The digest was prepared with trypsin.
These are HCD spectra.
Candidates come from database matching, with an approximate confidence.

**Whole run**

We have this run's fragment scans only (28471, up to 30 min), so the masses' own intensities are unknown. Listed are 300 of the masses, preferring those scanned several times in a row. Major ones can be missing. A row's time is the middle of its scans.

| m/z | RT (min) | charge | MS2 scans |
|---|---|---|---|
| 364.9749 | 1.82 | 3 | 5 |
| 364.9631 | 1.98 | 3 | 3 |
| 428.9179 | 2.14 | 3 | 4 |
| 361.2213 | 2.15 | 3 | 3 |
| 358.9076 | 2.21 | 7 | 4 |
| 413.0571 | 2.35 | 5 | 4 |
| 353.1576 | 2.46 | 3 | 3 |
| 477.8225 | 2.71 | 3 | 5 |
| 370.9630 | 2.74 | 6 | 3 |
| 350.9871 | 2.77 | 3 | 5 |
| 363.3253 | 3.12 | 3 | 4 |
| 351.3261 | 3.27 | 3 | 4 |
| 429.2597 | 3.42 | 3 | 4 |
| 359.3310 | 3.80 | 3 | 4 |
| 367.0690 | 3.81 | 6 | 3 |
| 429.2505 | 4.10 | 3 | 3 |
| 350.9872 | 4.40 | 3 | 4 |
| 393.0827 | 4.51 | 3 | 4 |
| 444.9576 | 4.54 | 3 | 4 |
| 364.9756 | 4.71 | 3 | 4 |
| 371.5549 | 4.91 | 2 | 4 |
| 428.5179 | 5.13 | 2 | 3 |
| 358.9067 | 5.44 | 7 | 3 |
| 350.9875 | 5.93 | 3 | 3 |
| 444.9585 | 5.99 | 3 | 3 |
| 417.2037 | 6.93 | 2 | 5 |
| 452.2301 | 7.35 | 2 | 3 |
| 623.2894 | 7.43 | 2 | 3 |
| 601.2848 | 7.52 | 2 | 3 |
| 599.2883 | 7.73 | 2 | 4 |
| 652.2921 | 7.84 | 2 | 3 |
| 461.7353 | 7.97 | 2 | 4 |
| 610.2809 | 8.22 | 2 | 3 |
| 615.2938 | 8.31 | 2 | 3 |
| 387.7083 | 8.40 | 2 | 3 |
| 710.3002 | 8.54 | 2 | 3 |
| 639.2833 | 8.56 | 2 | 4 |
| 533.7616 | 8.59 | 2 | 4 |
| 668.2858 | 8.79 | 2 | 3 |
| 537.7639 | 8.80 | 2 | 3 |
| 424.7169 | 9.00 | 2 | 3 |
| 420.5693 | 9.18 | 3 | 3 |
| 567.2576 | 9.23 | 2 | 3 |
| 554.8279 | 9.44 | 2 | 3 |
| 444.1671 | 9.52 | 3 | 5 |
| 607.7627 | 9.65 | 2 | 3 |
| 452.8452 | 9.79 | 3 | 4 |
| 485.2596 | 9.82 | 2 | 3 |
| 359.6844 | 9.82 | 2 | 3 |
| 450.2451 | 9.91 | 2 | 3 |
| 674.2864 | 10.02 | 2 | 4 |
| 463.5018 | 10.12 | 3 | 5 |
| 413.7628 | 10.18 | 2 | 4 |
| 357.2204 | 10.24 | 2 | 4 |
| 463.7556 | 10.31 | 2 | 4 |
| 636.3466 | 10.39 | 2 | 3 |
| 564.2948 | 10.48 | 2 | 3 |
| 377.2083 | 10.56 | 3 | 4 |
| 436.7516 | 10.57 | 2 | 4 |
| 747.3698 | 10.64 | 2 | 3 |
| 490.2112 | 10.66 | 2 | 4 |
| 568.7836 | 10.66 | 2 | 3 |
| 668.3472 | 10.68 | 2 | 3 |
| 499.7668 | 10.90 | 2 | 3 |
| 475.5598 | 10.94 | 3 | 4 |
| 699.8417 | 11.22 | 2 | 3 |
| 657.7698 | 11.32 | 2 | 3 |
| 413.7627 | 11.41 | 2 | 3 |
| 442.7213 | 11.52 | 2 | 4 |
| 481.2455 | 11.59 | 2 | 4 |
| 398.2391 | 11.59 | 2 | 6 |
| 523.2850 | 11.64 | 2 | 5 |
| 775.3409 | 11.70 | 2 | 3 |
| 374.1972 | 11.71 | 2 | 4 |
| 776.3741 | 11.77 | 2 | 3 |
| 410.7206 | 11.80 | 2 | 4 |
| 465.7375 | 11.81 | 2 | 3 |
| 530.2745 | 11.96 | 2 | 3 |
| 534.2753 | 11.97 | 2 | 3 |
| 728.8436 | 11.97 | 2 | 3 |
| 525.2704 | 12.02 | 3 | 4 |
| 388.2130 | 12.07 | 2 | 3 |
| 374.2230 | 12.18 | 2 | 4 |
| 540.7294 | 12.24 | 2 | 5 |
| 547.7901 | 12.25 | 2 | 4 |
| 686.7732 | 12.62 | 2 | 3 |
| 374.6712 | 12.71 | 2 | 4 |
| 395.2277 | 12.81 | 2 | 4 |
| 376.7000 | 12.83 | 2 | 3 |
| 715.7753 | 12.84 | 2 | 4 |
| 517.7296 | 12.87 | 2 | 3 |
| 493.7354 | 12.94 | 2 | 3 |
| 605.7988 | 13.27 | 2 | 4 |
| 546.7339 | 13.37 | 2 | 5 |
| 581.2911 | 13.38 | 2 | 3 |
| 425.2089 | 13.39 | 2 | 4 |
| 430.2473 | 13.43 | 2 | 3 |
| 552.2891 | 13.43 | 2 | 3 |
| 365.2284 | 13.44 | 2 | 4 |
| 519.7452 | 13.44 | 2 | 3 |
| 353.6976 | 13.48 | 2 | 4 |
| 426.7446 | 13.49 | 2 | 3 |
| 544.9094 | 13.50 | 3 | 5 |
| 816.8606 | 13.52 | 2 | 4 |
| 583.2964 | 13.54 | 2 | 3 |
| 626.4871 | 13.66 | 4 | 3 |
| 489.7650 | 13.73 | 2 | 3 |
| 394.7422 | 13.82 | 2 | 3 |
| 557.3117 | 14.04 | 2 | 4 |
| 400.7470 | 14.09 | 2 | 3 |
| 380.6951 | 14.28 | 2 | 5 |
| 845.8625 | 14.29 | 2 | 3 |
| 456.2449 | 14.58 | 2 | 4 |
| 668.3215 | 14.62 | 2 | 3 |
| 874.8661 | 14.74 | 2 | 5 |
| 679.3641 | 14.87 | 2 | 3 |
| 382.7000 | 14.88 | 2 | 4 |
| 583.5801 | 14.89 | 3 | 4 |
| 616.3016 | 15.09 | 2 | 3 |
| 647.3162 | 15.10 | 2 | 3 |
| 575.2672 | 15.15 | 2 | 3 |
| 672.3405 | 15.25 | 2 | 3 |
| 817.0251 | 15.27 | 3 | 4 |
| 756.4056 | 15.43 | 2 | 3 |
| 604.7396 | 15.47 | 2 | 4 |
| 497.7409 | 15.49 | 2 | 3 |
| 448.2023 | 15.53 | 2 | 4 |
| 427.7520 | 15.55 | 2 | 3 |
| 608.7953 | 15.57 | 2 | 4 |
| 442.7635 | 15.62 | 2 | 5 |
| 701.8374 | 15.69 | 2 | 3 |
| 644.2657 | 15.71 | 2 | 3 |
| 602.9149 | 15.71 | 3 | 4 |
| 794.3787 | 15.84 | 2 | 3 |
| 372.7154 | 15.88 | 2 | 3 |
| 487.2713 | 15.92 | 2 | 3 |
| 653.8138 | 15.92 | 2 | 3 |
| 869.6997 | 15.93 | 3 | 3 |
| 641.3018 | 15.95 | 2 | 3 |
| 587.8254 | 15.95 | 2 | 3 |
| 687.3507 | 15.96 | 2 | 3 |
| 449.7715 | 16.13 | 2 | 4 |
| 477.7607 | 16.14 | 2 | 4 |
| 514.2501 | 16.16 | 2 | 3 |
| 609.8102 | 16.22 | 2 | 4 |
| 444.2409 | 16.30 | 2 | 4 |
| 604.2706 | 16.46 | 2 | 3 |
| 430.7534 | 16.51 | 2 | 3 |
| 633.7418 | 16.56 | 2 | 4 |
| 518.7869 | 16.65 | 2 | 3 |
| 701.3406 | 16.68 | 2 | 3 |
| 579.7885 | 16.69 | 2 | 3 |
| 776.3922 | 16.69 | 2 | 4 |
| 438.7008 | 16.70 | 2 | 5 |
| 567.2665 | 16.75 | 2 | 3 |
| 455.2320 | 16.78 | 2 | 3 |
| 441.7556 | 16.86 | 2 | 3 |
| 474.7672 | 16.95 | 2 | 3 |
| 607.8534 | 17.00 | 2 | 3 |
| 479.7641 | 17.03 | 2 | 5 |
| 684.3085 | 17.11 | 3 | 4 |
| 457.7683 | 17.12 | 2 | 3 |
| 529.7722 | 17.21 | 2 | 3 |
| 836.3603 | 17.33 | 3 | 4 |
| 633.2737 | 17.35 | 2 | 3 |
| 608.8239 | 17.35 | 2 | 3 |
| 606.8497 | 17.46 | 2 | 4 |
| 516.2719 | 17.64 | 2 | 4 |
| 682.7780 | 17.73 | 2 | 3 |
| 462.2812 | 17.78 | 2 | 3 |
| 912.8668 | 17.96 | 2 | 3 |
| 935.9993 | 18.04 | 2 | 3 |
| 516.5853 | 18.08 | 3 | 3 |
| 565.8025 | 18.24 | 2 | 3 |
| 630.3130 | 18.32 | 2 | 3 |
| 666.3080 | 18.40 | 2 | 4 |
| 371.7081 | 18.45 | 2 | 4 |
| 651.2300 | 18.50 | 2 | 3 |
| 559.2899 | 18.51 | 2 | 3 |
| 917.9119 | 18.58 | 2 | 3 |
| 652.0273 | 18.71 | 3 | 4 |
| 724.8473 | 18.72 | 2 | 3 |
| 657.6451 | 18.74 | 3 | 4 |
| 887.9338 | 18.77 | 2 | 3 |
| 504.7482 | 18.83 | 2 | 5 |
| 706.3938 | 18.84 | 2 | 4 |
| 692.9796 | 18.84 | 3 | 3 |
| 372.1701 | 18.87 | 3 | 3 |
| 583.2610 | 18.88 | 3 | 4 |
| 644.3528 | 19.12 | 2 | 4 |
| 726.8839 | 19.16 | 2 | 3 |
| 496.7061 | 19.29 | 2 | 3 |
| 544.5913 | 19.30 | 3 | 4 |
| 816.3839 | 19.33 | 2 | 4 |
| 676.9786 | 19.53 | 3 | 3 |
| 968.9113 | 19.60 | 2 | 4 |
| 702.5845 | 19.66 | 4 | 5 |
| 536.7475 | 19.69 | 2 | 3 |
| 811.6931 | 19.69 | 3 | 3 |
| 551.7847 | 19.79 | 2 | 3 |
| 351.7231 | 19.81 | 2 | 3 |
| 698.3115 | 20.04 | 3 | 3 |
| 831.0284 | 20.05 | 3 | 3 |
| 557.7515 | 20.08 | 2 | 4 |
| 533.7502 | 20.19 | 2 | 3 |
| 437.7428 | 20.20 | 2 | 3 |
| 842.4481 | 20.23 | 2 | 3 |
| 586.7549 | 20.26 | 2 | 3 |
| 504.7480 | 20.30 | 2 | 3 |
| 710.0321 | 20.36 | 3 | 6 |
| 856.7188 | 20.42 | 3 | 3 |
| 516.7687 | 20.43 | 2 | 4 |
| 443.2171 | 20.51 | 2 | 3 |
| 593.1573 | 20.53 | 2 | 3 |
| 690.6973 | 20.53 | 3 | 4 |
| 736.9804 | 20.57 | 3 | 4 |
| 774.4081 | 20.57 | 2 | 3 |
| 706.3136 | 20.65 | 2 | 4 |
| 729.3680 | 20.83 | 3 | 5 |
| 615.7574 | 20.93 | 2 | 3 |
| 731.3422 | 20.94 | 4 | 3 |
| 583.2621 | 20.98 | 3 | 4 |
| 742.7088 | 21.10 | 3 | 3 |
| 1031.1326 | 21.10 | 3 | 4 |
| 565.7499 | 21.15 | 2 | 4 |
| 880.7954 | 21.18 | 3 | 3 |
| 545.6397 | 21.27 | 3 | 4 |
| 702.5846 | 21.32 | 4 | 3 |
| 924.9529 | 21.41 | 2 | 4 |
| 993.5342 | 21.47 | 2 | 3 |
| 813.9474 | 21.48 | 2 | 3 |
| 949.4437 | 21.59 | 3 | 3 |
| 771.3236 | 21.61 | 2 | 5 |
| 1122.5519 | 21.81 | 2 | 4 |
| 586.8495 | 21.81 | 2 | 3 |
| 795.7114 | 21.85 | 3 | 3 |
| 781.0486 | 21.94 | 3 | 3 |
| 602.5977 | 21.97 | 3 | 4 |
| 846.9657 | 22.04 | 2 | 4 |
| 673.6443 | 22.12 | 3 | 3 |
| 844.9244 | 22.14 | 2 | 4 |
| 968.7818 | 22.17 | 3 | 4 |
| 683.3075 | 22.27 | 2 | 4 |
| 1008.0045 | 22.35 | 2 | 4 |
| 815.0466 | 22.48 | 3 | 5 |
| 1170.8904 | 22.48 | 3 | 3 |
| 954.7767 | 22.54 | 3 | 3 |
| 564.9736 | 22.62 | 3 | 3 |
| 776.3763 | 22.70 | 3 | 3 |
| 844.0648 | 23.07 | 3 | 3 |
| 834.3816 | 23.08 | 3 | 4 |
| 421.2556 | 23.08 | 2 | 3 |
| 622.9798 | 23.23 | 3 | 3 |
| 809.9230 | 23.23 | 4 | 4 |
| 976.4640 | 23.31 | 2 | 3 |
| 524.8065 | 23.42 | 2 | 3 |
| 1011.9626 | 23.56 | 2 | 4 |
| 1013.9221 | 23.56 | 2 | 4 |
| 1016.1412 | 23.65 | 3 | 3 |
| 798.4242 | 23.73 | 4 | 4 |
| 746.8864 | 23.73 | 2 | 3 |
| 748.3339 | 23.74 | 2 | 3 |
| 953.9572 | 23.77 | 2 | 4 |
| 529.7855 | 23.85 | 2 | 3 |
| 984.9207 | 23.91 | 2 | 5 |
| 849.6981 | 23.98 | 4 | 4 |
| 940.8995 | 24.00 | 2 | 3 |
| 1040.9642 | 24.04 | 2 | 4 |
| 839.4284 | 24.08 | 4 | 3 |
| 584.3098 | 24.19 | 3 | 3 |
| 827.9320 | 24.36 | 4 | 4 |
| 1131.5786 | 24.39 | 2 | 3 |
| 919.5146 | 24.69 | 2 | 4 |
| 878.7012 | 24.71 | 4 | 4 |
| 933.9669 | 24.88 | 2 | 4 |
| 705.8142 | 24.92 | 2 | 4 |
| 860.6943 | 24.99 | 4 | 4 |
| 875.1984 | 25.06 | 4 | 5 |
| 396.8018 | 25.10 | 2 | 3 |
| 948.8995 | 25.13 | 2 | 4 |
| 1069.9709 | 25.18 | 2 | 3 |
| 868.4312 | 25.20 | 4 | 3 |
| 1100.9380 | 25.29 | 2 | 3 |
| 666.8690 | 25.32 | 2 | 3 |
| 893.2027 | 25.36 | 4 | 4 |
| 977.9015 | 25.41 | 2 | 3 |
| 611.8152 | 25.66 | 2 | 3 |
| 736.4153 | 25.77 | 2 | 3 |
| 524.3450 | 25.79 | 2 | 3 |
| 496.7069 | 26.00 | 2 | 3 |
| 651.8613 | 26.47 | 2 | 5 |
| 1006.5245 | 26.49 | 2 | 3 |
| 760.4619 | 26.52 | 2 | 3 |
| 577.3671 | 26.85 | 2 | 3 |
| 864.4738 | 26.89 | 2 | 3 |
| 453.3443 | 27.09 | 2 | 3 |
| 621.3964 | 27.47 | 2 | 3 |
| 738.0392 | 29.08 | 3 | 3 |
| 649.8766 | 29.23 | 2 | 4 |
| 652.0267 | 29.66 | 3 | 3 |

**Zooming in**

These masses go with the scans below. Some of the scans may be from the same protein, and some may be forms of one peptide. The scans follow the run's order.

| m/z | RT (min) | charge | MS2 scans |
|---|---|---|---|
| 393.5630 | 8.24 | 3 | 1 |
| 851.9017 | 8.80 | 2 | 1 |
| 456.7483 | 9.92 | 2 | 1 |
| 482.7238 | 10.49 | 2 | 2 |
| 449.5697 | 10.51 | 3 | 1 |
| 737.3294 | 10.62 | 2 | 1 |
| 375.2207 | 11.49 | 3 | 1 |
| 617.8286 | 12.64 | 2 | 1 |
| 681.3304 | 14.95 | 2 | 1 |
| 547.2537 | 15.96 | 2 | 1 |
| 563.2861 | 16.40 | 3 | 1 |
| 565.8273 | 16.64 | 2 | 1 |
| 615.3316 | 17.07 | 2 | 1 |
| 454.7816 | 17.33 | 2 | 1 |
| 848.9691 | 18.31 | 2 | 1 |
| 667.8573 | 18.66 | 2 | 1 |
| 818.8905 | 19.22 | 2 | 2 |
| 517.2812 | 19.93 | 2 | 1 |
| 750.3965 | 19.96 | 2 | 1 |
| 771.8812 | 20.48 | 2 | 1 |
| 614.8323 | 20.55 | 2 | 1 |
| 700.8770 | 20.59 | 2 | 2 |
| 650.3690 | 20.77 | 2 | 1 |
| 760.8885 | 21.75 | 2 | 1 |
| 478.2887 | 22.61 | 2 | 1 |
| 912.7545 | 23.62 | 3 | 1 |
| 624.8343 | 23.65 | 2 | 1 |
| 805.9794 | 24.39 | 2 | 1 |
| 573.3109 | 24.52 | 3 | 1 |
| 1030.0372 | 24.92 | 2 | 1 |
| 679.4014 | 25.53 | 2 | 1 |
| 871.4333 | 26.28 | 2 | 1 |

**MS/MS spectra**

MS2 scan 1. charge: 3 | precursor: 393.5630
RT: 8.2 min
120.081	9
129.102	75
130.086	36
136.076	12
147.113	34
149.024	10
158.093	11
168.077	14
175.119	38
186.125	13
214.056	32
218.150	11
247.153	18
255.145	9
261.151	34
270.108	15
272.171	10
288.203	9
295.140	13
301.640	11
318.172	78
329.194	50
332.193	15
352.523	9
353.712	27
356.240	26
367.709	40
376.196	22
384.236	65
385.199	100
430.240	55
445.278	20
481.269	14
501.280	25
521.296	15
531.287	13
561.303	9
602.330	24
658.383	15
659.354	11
Ranked matches:
1. RGVAHNVLNAK (confident)
Peak identities:
129.10 → y1-H2O
130.09 → y1-NH3
147.11 → y1
218.15 → y2
261.15 → b5²⁺
318.17 → b6²⁺
332.19 → y3
356.24 → a4
367.71 → b7²⁺
384.24 → b4
445.28 → y4
481.27 → b9²⁺
521.30 → b5
658.38 → y6

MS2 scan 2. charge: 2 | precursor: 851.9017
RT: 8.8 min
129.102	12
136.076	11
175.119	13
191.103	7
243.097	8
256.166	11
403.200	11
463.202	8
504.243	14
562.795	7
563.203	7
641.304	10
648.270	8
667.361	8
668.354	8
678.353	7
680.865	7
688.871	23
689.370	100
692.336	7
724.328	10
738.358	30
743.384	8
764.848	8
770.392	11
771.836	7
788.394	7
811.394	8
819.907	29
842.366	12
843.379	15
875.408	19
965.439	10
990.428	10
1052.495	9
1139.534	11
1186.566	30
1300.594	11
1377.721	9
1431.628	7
Ranked matches:
1. GVVM[Oxidation]NPVDHPHGGGEGK (confident)
Peak identities:
129.10 → a2
256.17 → b3
403.20 → b4
504.24 → y6
641.30 → y7
724.33 → y14²⁺
738.36 → y8
764.85 → y15-H2O²⁺
819.91 → precursor-CH4SO²⁺
843.38 → precursor-NH3²⁺
875.41 → y9
965.44 → b9
990.43 → y10
1186.57 → y12
1300.59 → y13

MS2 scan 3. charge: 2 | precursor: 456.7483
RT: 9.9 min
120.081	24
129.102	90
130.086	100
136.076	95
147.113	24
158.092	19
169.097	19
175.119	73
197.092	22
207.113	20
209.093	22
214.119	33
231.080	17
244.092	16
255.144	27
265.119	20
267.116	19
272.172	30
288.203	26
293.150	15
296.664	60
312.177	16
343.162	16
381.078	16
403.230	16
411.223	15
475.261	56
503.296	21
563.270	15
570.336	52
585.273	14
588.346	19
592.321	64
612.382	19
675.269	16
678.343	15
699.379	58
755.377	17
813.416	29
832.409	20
Ranked matches:
1. VNELGQPR (probable)
Peak identities:
158.09 → y1-NH3
175.12 → y1
197.09 → b2-NH3
214.12 → b2
255.14 → y2-NH3
272.17 → y2
343.16 → b3
570.34 → y5
699.38 → y6
813.42 → y7

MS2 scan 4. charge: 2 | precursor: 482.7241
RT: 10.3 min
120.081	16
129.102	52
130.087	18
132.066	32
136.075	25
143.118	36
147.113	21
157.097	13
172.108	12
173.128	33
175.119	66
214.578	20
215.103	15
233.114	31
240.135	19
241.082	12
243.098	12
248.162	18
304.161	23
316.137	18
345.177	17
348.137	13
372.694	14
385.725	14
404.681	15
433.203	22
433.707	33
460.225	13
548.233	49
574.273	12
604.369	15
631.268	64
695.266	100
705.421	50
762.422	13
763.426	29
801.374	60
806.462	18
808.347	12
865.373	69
Ranked matches:
1. VGIM[Oxidation]DEER (confident)
Peak identities:
129.10 → a2
157.10 → b2
175.12 → y1
304.16 → y2
316.14 → y5-CH4SO²⁺
348.14 → y5²⁺
404.68 → y6²⁺
433.20 → y3
548.23 → y4
631.27 → y5-CH4SO
695.27 → y5
801.37 → y7-CH4SO
808.35 → y6
865.37 → y7

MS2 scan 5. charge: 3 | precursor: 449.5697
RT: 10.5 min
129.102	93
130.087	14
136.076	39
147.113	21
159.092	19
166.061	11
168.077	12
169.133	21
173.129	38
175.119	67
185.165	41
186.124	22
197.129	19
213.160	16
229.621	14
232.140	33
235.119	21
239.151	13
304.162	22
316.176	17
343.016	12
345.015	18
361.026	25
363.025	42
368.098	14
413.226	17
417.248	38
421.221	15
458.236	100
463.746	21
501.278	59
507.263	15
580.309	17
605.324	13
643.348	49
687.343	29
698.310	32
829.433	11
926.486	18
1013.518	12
Ranked matches:
1. HPVSPWGKPEGR (confident)
Peak identities:
159.09 → Imm-W
175.12 → y1
229.62 → y4²⁺
232.14 → y2
235.12 → b2
316.18 → b3-H2O
421.22 → b4
458.24 → y4
463.75 → y8²⁺
507.26 → y9²⁺
605.32 → y11²⁺
643.35 → y6
829.43 → y7
926.49 → y8
1013.52 → y9

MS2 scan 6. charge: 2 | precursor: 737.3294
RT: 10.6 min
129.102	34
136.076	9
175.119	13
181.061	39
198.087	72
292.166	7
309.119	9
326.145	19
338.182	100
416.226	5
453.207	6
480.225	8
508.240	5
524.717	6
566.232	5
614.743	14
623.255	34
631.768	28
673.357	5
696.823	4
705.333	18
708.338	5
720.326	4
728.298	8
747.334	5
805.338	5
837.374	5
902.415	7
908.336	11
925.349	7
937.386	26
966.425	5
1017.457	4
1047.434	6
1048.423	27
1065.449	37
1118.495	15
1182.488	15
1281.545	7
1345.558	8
Ranked matches:
1. KYTDEELDAM[Oxidation]SR (probable)
Peak identities:
136.08 → Imm-Y
175.12 → y1
292.17 → b2
416.23 → y4-CH4SO
480.23 → y4
508.24 → b4
705.33 → precursor-CH4SO²⁺
708.34 → y6
837.37 → y7
966.43 → y8
1118.50 → y10-CH4SO
1182.49 → y10
1281.55 → b11-H2O
1345.56 → y11

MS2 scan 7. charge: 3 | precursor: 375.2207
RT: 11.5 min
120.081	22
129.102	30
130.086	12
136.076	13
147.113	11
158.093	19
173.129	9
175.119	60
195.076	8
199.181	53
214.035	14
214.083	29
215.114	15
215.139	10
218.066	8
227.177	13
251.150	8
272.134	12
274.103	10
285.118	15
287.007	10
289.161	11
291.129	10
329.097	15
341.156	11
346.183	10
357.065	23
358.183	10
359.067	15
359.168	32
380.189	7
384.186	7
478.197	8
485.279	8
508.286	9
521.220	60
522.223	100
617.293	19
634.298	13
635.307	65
Ranked matches:
1. KNEIIEHLK (unlikely)
Peak identities:
129.10 → y1-H2O
130.09 → y1-NH3
147.11 → y1
485.28 → b4
508.29 → y4-H2O

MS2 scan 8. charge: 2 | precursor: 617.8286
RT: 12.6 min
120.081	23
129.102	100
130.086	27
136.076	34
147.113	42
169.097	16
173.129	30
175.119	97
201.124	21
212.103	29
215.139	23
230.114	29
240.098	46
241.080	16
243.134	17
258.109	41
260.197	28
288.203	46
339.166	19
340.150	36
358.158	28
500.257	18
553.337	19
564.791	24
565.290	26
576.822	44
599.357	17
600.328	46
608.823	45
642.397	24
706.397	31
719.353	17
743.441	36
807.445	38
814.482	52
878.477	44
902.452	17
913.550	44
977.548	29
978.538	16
Ranked matches:
1. QEVATTM[Oxidation]AIVR (confident)
Peak identities:
175.12 → y1
230.11 → a2
240.10 → b2-H2O
241.08 → b2-NH3
258.11 → b2
339.17 → b3-H2O
340.15 → b3-NH3
608.82 → precursor-H2O²⁺
642.40 → y6-CH4SO
706.40 → y6
743.44 → y7-CH4SO
807.45 → y7
814.48 → y8-CH4SO
878.48 → y8
913.55 → y9-CH4SO
977.55 → y9

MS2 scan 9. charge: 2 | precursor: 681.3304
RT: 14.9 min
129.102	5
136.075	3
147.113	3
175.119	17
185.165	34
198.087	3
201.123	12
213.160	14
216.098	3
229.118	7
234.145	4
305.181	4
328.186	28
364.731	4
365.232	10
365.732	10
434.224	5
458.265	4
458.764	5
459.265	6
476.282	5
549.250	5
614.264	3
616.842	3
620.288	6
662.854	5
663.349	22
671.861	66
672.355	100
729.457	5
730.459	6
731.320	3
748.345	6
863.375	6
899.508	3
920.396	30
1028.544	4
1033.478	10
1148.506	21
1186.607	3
Ranked matches:
1. VLDLGDQADEASK selected as M+1 (confident)
Peak identities:
129.10 → y1-H2O
147.11 → y1
185.17 → a2
213.16 → b2
234.15 → y2
305.18 → y3
328.19 → b3
434.22 → y4
549.25 → y5
620.29 → y6
731.32 → y7-NH3
748.35 → y7
863.38 → y8
920.40 → y9
1033.48 → y10
1148.51 → y11

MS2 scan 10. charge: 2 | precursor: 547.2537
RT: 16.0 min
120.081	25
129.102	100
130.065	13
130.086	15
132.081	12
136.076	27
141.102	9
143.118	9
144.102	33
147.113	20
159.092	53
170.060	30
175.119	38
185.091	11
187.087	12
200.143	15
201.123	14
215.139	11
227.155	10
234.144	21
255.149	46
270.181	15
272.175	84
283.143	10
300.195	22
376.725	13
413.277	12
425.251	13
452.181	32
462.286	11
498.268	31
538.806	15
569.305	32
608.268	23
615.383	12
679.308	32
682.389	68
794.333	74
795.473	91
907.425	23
Ranked matches:
1. WIDAGVGC[+58.0055]SK (probable)
Peak identities:
129.10 → y1-H2O
130.09 → y1-NH3
147.11 → y1
159.09 → Imm-W
234.14 → y2
272.18 → a2
452.18 → y4
608.27 → y6
679.31 → y7
794.33 → y8
907.43 → y9

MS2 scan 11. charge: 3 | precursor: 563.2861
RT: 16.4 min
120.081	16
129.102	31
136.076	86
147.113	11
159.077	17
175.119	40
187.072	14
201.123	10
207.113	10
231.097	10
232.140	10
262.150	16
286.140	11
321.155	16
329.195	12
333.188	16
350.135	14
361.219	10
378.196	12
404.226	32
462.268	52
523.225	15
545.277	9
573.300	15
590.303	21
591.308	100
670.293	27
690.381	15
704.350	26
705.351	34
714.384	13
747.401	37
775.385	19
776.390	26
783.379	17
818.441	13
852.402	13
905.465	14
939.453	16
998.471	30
Ranked matches:
1. AGEGHAFISAGVETVSR (confident)
Peak identities:
120.08 → Imm-F
159.08 → SA internal
175.12 → y1
187.07 → GE internal
201.12 → IS internal
231.10 → ET internal
262.15 → y2
286.14 → GVE internal
361.22 → y3
462.27 → y4
523.23 → b6
573.30 → y5-H2O
591.31 → y5
670.29 → b7
690.38 → y6
747.40 → y7
783.38 → b8
818.44 → y8
852.40 → b9-H2O
905.47 → y9
998.47 → b11

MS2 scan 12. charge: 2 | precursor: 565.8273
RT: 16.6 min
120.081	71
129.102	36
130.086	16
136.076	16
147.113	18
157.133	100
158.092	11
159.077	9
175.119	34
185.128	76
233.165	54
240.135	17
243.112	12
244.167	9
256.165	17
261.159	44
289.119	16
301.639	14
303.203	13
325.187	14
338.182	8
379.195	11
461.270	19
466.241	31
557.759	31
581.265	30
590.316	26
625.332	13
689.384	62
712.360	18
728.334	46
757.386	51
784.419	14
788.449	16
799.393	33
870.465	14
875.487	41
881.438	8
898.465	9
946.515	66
Ranked matches:
1. ALASVVESAGVK (confident)
Peak identities:
129.10 → y1-H2O
130.09 → y1-NH3
147.11 → y1
157.13 → a2
159.08 → AS internal
185.13 → b2
256.17 → b3
303.20 → y3
325.19 → b4-H2O
461.27 → y5
590.32 → y6
689.38 → y7
788.45 → y8
875.49 → y9
946.52 → y10

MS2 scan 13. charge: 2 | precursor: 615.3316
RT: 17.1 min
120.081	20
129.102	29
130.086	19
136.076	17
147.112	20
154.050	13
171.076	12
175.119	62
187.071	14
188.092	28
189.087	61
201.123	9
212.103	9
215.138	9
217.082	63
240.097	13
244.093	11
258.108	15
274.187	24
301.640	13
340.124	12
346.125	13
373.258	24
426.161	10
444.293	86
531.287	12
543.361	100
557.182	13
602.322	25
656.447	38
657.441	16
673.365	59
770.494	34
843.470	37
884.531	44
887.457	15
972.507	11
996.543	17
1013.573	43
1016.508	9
Ranked matches:
1. SEENNLVAVVR (confident)
Peak identities:
175.12 → y1
189.09 → a2
217.08 → b2
244.09 → EN internal
274.19 → y2
346.13 → b3
373.26 → y3
444.29 → y4
543.36 → y5
557.18 → b5-NH3
656.45 → y6
770.49 → y7
884.53 → y8
996.54 → y9-NH3
1013.57 → y9

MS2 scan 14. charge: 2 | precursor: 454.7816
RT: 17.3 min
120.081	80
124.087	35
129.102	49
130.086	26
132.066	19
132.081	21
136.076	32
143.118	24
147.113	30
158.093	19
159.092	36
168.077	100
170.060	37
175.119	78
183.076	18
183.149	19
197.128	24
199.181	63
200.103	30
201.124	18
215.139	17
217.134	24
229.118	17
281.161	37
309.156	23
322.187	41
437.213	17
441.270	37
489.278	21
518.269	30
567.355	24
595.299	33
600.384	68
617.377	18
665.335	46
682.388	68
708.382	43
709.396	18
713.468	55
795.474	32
Ranked matches:
1. LLDLHGLK (probable)
Peak identities:
129.10 → y1-H2O
130.09 → y1-NH3
147.11 → y1
199.18 → a2
567.36 → y5
682.39 → y6
795.47 → y7

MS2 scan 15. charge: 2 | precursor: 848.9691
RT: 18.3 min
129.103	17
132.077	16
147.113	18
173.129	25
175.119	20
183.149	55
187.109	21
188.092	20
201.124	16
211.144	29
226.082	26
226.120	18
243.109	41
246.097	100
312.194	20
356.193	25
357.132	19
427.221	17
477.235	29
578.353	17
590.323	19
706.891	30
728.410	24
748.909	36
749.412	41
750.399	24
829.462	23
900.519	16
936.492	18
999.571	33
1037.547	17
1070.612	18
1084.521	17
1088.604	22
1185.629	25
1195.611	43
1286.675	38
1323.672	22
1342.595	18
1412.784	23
Ranked matches:
1. TVPLTDAGLTPYHAIK (confident)
Peak identities:
129.10 → y1-H2O
147.11 → y1
173.13 → a2
201.12 → b2
312.19 → PLT internal
427.22 → PLTD internal
728.41 → y6
748.91 → y14²⁺
749.41 → y14²⁺ M+1
829.46 → y7
999.57 → y9
1070.61 → y10
1185.63 → y11
1286.68 → y12

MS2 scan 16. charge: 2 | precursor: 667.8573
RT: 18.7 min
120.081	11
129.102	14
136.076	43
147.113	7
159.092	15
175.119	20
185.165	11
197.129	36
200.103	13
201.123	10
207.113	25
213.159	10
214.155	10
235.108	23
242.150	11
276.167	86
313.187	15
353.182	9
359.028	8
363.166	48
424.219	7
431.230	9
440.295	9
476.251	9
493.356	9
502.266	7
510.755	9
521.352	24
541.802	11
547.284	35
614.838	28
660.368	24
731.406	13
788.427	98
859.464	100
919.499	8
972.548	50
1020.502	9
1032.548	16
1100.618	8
Ranked matches:
1. YAQLAGALGVDTR (confident)
Peak identities:
136.08 → Imm-Y
175.12 → y1
200.10 → AQ internal
207.11 → a2
214.16 → QL-CO internal
235.11 → b2
242.15 → QL internal
276.17 → y2
313.19 → AQL internal
363.17 → b3
476.25 → b4
541.80 → y11-H2O²⁺
547.28 → b5
660.37 → y6
731.41 → y7
788.43 → b8
859.46 → y9
972.55 → y10

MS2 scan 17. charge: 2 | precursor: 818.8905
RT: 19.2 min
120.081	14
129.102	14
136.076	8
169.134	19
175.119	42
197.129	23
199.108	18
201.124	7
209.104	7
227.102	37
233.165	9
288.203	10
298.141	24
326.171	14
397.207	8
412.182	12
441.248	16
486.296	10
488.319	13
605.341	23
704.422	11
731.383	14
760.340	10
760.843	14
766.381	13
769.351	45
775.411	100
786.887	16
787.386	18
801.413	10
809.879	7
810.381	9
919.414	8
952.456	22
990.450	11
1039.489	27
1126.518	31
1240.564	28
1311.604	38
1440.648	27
Ranked matches:
1. FLSADLADASEVNER (possible)
Peak identities:
120.08 → Imm-F
175.12 → y1
233.17 → a2
809.88 → precursor-H2O²⁺
810.38 → precursor-NH3²⁺
919.41 → y8
990.45 → y9

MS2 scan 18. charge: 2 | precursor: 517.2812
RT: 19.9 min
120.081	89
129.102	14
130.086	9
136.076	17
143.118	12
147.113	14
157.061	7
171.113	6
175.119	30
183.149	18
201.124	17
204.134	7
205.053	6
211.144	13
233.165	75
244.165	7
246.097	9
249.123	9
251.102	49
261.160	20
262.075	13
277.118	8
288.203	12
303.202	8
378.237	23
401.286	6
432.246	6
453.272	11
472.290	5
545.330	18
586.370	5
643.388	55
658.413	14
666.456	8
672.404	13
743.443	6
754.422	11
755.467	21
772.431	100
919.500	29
Ranked matches:
1. DYPLIEVGK (confident)
Peak identities:
129.10 → y1-H2O
130.09 → y1-NH3
136.08 → Imm-Y
147.11 → y1
204.13 → y2
251.10 → a2
303.20 → y3
378.24 → y7²⁺
432.25 → y4
453.27 → PLIE internal
545.33 → y5
658.41 → y6
755.47 → y7

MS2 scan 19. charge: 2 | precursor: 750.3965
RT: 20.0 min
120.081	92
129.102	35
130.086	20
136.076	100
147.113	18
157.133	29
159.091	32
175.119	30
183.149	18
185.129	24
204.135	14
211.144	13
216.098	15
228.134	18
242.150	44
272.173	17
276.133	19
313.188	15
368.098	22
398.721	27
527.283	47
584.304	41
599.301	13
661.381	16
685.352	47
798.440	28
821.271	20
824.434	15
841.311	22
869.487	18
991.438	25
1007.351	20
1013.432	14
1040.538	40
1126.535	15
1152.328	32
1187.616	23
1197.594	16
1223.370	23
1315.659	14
Ranked matches:
1. ALGAFGNALTGPPEGK (confident)
Peak identities:
120.08 → Imm-F
129.10 → y1-H2O
130.09 → y1-NH3
147.11 → y1
157.13 → a2
185.13 → b2
204.14 → y2
242.15 → b3
276.13 → GAF internal
313.19 → b4
527.28 → y5
584.30 → y6
685.35 → y7
798.44 → y8
1040.54 → y11
1187.62 → y12
1315.66 → y14

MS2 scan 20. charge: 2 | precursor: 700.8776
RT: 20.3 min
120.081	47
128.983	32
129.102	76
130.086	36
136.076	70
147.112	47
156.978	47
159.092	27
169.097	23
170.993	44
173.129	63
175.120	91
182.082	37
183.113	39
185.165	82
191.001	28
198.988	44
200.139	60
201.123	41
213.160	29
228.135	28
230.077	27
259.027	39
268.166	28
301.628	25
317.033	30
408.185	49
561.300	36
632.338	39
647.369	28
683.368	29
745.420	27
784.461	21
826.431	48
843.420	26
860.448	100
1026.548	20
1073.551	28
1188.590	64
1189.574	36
Ranked matches:
1. VIDNVDLASIADR (probable)
Peak identities:
175.12 → y1
185.17 → a2
213.16 → b2
561.30 → y5
632.34 → y6
745.42 → y7
843.42 → y8-NH3
860.45 → y8
1073.55 → y10
1188.59 → y11

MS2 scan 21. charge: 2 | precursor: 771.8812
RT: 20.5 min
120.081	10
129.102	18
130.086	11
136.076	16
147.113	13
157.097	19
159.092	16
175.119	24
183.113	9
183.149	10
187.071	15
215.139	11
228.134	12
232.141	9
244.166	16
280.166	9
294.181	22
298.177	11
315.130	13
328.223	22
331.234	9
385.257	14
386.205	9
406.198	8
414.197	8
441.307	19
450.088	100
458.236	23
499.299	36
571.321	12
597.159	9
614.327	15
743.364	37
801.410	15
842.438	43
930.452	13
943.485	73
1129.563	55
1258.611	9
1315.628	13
Ranked matches:
1. VGAGEWTVEDNPLR (confident)
Peak identities:
129.10 → a2
157.10 → b2
159.09 → Imm-W
175.12 → y1
187.07 → GE internal
228.13 → b3
315.13 → GAGE internal
385.26 → y3
386.21 → a5
414.20 → b5
499.30 → y4
614.33 → y5
743.36 → y6
842.44 → y7
943.49 → y8
1129.56 → y9
1258.61 → y10
1315.63 → y11

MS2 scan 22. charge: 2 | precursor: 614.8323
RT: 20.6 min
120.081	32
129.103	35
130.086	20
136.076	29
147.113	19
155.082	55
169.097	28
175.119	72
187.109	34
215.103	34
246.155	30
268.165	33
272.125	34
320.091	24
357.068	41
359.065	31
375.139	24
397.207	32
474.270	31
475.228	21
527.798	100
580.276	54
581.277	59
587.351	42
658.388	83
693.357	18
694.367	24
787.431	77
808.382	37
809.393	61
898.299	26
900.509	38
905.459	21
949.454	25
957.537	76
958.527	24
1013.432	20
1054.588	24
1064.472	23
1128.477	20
Ranked matches:
1. SSPGLEALVEAR (confident)
Peak identities:
155.08 → PG internal
175.12 → y1
246.16 → y2
268.17 → PGL internal
272.13 → b3
397.21 → PGLE internal
474.27 → y4
527.80 → y10²⁺
587.35 → y5
658.39 → y6
787.43 → y7
900.51 → y8
957.54 → y9
1054.59 → y10

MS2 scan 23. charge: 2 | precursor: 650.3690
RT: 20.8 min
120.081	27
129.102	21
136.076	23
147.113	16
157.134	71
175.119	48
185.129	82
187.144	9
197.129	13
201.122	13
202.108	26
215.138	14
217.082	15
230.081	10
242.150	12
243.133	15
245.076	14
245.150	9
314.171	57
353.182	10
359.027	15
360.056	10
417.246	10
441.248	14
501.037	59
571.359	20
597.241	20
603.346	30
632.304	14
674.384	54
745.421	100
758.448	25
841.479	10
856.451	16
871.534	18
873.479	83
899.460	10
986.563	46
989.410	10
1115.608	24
Ranked matches:
1. ALELQAASVLER (confident)
Peak identities:
157.13 → a2
175.12 → y1
185.13 → b2
215.14 → LE-CO internal
242.15 → LQ internal
243.13 → LE internal
314.17 → b3
417.25 → y3
603.35 → y5
674.38 → y6
745.42 → y7
856.45 → y8-NH3
873.48 → y8
986.56 → y9
1115.61 → y10

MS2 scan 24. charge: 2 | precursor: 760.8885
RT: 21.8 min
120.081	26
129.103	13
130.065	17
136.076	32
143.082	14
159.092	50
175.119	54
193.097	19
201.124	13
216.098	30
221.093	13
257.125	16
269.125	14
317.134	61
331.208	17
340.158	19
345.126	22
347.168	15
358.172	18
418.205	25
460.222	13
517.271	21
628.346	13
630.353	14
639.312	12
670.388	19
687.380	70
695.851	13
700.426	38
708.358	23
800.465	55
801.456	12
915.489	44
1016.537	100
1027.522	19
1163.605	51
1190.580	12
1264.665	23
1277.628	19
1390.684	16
Ranked matches:
1. AANTFTDLGLVAGDR (confident)
Peak identities:
120.08 → Imm-F
143.08 → b2
175.12 → y1
216.10 → NT internal
257.13 → b3
340.16 → b4-H2O
347.17 → y3
358.17 → b4
418.21 → y4
517.27 → y5
630.35 → y6
687.38 → y7
800.47 → y8
915.49 → y9
1016.54 → y10
1163.61 → y11
1264.67 → y12

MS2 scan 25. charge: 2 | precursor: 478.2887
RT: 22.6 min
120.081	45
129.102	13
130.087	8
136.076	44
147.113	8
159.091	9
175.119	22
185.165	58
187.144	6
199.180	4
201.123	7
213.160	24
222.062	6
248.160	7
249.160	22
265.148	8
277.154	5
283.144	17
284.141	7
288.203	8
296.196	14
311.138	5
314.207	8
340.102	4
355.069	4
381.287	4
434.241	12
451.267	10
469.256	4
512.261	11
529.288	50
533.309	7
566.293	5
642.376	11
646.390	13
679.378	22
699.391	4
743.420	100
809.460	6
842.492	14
Ranked matches:
1. IVTLPWAR (confident)
Peak identities:
159.09 → Imm-W
175.12 → y1
185.17 → a2
201.12 → VT internal
213.16 → b2
265.15 → y4²⁺
284.14 → PW internal
296.20 → b3-H2O
314.21 → b3
512.26 → y4-NH3
529.29 → y4
642.38 → y5
743.42 → y6
842.49 → y7

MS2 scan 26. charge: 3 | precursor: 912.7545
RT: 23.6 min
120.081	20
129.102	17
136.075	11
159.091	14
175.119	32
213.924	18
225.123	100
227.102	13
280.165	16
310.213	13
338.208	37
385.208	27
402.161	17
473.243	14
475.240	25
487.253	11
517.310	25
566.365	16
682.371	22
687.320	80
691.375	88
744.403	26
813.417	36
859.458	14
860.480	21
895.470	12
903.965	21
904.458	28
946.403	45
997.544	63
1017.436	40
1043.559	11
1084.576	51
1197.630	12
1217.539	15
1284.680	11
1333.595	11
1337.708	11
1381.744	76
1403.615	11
Ranked matches:
1. TDQGIEFLTQAEADSLAGSDPDYHR (probable)
Peak identities:
120.08 → Imm-F
136.08 → Imm-Y
175.12 → y1
402.16 → b4
475.24 → y3
687.32 → y5
946.40 → y8
1017.44 → y9
1403.62 → y13

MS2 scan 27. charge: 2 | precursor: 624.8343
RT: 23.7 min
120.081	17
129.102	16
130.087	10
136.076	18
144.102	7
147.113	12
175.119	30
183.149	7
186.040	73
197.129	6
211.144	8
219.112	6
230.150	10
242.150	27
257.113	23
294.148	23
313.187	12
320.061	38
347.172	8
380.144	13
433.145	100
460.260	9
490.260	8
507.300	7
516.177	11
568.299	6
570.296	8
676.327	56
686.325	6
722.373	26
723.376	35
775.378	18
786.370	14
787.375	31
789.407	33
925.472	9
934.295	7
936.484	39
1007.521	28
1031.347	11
Ranked matches:
1. GAIAFLGEISDR (confident)
Peak identities:
120.08 → Imm-F
175.12 → y1
242.15 → b3
313.19 → b4
460.26 → b5
490.26 → y4
676.33 → y6
789.41 → y7
936.48 → y8
1007.52 → y9

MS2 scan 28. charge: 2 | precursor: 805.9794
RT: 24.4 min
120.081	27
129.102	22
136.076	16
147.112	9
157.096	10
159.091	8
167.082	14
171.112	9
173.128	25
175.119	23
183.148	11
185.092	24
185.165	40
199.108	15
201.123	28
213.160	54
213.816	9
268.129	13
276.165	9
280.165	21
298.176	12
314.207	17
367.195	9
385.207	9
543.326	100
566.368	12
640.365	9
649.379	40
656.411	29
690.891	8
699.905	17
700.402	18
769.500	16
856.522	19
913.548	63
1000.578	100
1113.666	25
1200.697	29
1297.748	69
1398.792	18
Ranked matches:
1. LVTPSLSGSLLPGITR (confident)
Peak identities:
157.10 → PS-CO internal
167.08 → PS-H2O internal
171.11 → GI internal
173.13 → VT-CO internal
175.12 → y1
185.09 → PS internal
185.17 → a2
199.11 → TP internal
201.12 → VT internal
213.16 → b2
276.17 → y2
280.17 → VTP-H2O internal
298.18 → VTP internal
314.21 → b3
385.21 → VTPS internal
543.33 → y5
649.38 → y13²⁺
656.41 → y6
690.89 → y14-H2O²⁺
699.91 → y14²⁺
700.40 → y14²⁺ M+1
769.50 → y7
856.52 → y8
913.55 → y9
1000.58 → y10
1113.67 → y11
1200.70 → y12
1297.75 → y13
1398.79 → y14

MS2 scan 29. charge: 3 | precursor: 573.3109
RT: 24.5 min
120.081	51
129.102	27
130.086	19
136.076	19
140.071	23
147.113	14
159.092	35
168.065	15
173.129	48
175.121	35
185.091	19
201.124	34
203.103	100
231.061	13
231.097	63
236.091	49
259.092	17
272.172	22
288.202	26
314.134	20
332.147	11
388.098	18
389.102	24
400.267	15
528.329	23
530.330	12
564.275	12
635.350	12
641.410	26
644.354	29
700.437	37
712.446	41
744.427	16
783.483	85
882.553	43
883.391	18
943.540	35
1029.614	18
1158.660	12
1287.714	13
Ranked matches:
1. TETVEEFVAALQKPR (confident)
Peak identities:
120.08 → Imm-F
173.13 → TV-CO internal
175.12 → y1
201.12 → TV internal
203.10 → a2
231.10 → b2
259.09 → EE internal
272.17 → y2
314.13 → b3-H2O
332.15 → b3
400.27 → y3
528.33 → y4
635.35 → y11-H2O²⁺
641.41 → y5
644.35 → y11²⁺
712.45 → y6
744.43 → y13²⁺
783.48 → y7
882.55 → y8
1029.61 → y9
1158.66 → y10
1287.71 → y11

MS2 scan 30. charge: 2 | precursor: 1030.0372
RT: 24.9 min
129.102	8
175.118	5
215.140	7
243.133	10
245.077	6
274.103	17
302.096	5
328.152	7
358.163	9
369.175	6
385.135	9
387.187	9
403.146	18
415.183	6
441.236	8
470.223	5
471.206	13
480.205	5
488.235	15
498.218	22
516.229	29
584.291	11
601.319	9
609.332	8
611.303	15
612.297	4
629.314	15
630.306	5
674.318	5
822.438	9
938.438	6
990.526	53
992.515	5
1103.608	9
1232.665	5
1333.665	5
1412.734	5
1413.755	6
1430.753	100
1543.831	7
Ranked matches:
1. TGDELLPTEIPANVYEGLK (confident)
Peak identities:
129.10 → y1-H2O
215.14 → EL-CO internal
243.13 → EL internal
245.08 → DE internal
274.10 → b3
302.10 → GDE internal
328.15 → PTE internal
358.16 → DEL internal
385.14 → b4-H2O
403.15 → b4
415.18 → GDEL internal
441.24 → LPTE internal
488.24 → a5
498.22 → b5-H2O
516.23 → b5
601.32 → a6
611.30 → b6-H2O
629.31 → b6
674.32 → PANVYE internal
822.44 → y7
938.44 → b9-H2O
990.53 → y9
1103.61 → y10
1333.67 → b13-H2O
1412.73 → y13-H2O
1430.75 → y13
1543.83 → y14

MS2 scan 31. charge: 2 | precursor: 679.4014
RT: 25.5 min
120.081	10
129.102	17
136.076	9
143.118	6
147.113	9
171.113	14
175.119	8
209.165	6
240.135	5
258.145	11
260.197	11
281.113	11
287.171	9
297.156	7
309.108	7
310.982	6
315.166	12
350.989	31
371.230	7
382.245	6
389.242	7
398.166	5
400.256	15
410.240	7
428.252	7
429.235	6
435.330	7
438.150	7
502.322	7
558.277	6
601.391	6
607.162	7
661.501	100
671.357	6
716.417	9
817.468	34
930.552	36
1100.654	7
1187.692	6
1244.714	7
Ranked matches:
1. LGSGLLTDVIEIK (confident)
Peak identities:
129.10 → y1-H2O
143.12 → a2
147.11 → y1
171.11 → b2
240.14 → b3-H2O
258.15 → b3
260.20 → y2
287.17 → a4
297.16 → b4-H2O
315.17 → b4
371.23 → y3-H2O
389.24 → y3
400.26 → a5
410.24 → b5-H2O
428.25 → b5
429.24 → LTDV internal
502.32 → y4
601.39 → y5
716.42 → y6
817.47 → y7
930.55 → y8
1100.65 → y10
1187.69 → y11
1244.71 → y12

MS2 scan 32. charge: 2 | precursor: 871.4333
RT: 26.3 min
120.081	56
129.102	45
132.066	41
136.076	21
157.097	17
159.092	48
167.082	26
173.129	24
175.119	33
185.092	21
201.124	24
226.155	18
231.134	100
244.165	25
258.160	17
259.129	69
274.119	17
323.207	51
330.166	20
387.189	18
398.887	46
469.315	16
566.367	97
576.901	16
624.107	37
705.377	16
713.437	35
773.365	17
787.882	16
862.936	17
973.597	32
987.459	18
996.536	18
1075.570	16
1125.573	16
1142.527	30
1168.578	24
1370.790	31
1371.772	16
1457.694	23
Ranked matches: no confident match

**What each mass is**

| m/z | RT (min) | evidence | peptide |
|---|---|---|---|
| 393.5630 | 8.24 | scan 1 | RGVAHNVLNAK |
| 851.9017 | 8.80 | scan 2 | GVVM[Oxidation]NPVDHPHGGGEGK |
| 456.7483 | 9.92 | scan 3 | VNELGQPR |
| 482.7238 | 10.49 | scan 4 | VGIM[Oxidation]DEER |
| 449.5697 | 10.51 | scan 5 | HPVSPWGKPEGR |
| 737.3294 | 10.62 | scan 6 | KYTDEELDAM[Oxidation]SR |
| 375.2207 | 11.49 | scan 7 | KNEIIEHLK (only a guess) |
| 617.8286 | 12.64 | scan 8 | QEVATTM[Oxidation]AIVR |
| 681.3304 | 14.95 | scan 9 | VLDLGDQADEASK selected as M+1 |
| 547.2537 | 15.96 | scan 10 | WIDAGVGC[+58.0055]SK |
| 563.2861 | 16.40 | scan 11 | AGEGHAFISAGVETVSR |
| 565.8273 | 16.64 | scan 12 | ALASVVESAGVK |
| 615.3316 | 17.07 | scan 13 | SEENNLVAVVR |
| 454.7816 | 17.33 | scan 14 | LLDLHGLK |
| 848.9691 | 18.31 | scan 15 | TVPLTDAGLTPYHAIK |
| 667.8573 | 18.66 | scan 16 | YAQLAGALGVDTR |
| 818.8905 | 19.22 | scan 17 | FLSADLADASEVNER (uncertain) |
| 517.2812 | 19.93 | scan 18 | DYPLIEVGK |
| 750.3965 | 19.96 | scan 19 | ALGAFGNALTGPPEGK |
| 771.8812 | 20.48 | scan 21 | VGAGEWTVEDNPLR |
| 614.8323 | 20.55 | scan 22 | SSPGLEALVEAR |
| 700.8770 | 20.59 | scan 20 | VIDNVDLASIADR |
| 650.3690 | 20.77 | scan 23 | ALELQAASVLER |
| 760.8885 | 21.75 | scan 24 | AANTFTDLGLVAGDR |
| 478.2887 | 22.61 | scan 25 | IVTLPWAR |
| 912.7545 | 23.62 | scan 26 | TDQGIEFLTQAEADSLAGSDPDYHR |
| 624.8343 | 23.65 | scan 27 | GAIAFLGEISDR |
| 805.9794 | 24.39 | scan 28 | LVTPSLSGSLLPGITR |
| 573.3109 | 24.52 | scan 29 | TETVEEFVAALQKPR |
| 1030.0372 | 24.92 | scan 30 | TGDELLPTEIPANVYEGLK |
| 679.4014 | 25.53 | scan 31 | LGSGLLTDVIEIK |
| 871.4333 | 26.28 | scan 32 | no label |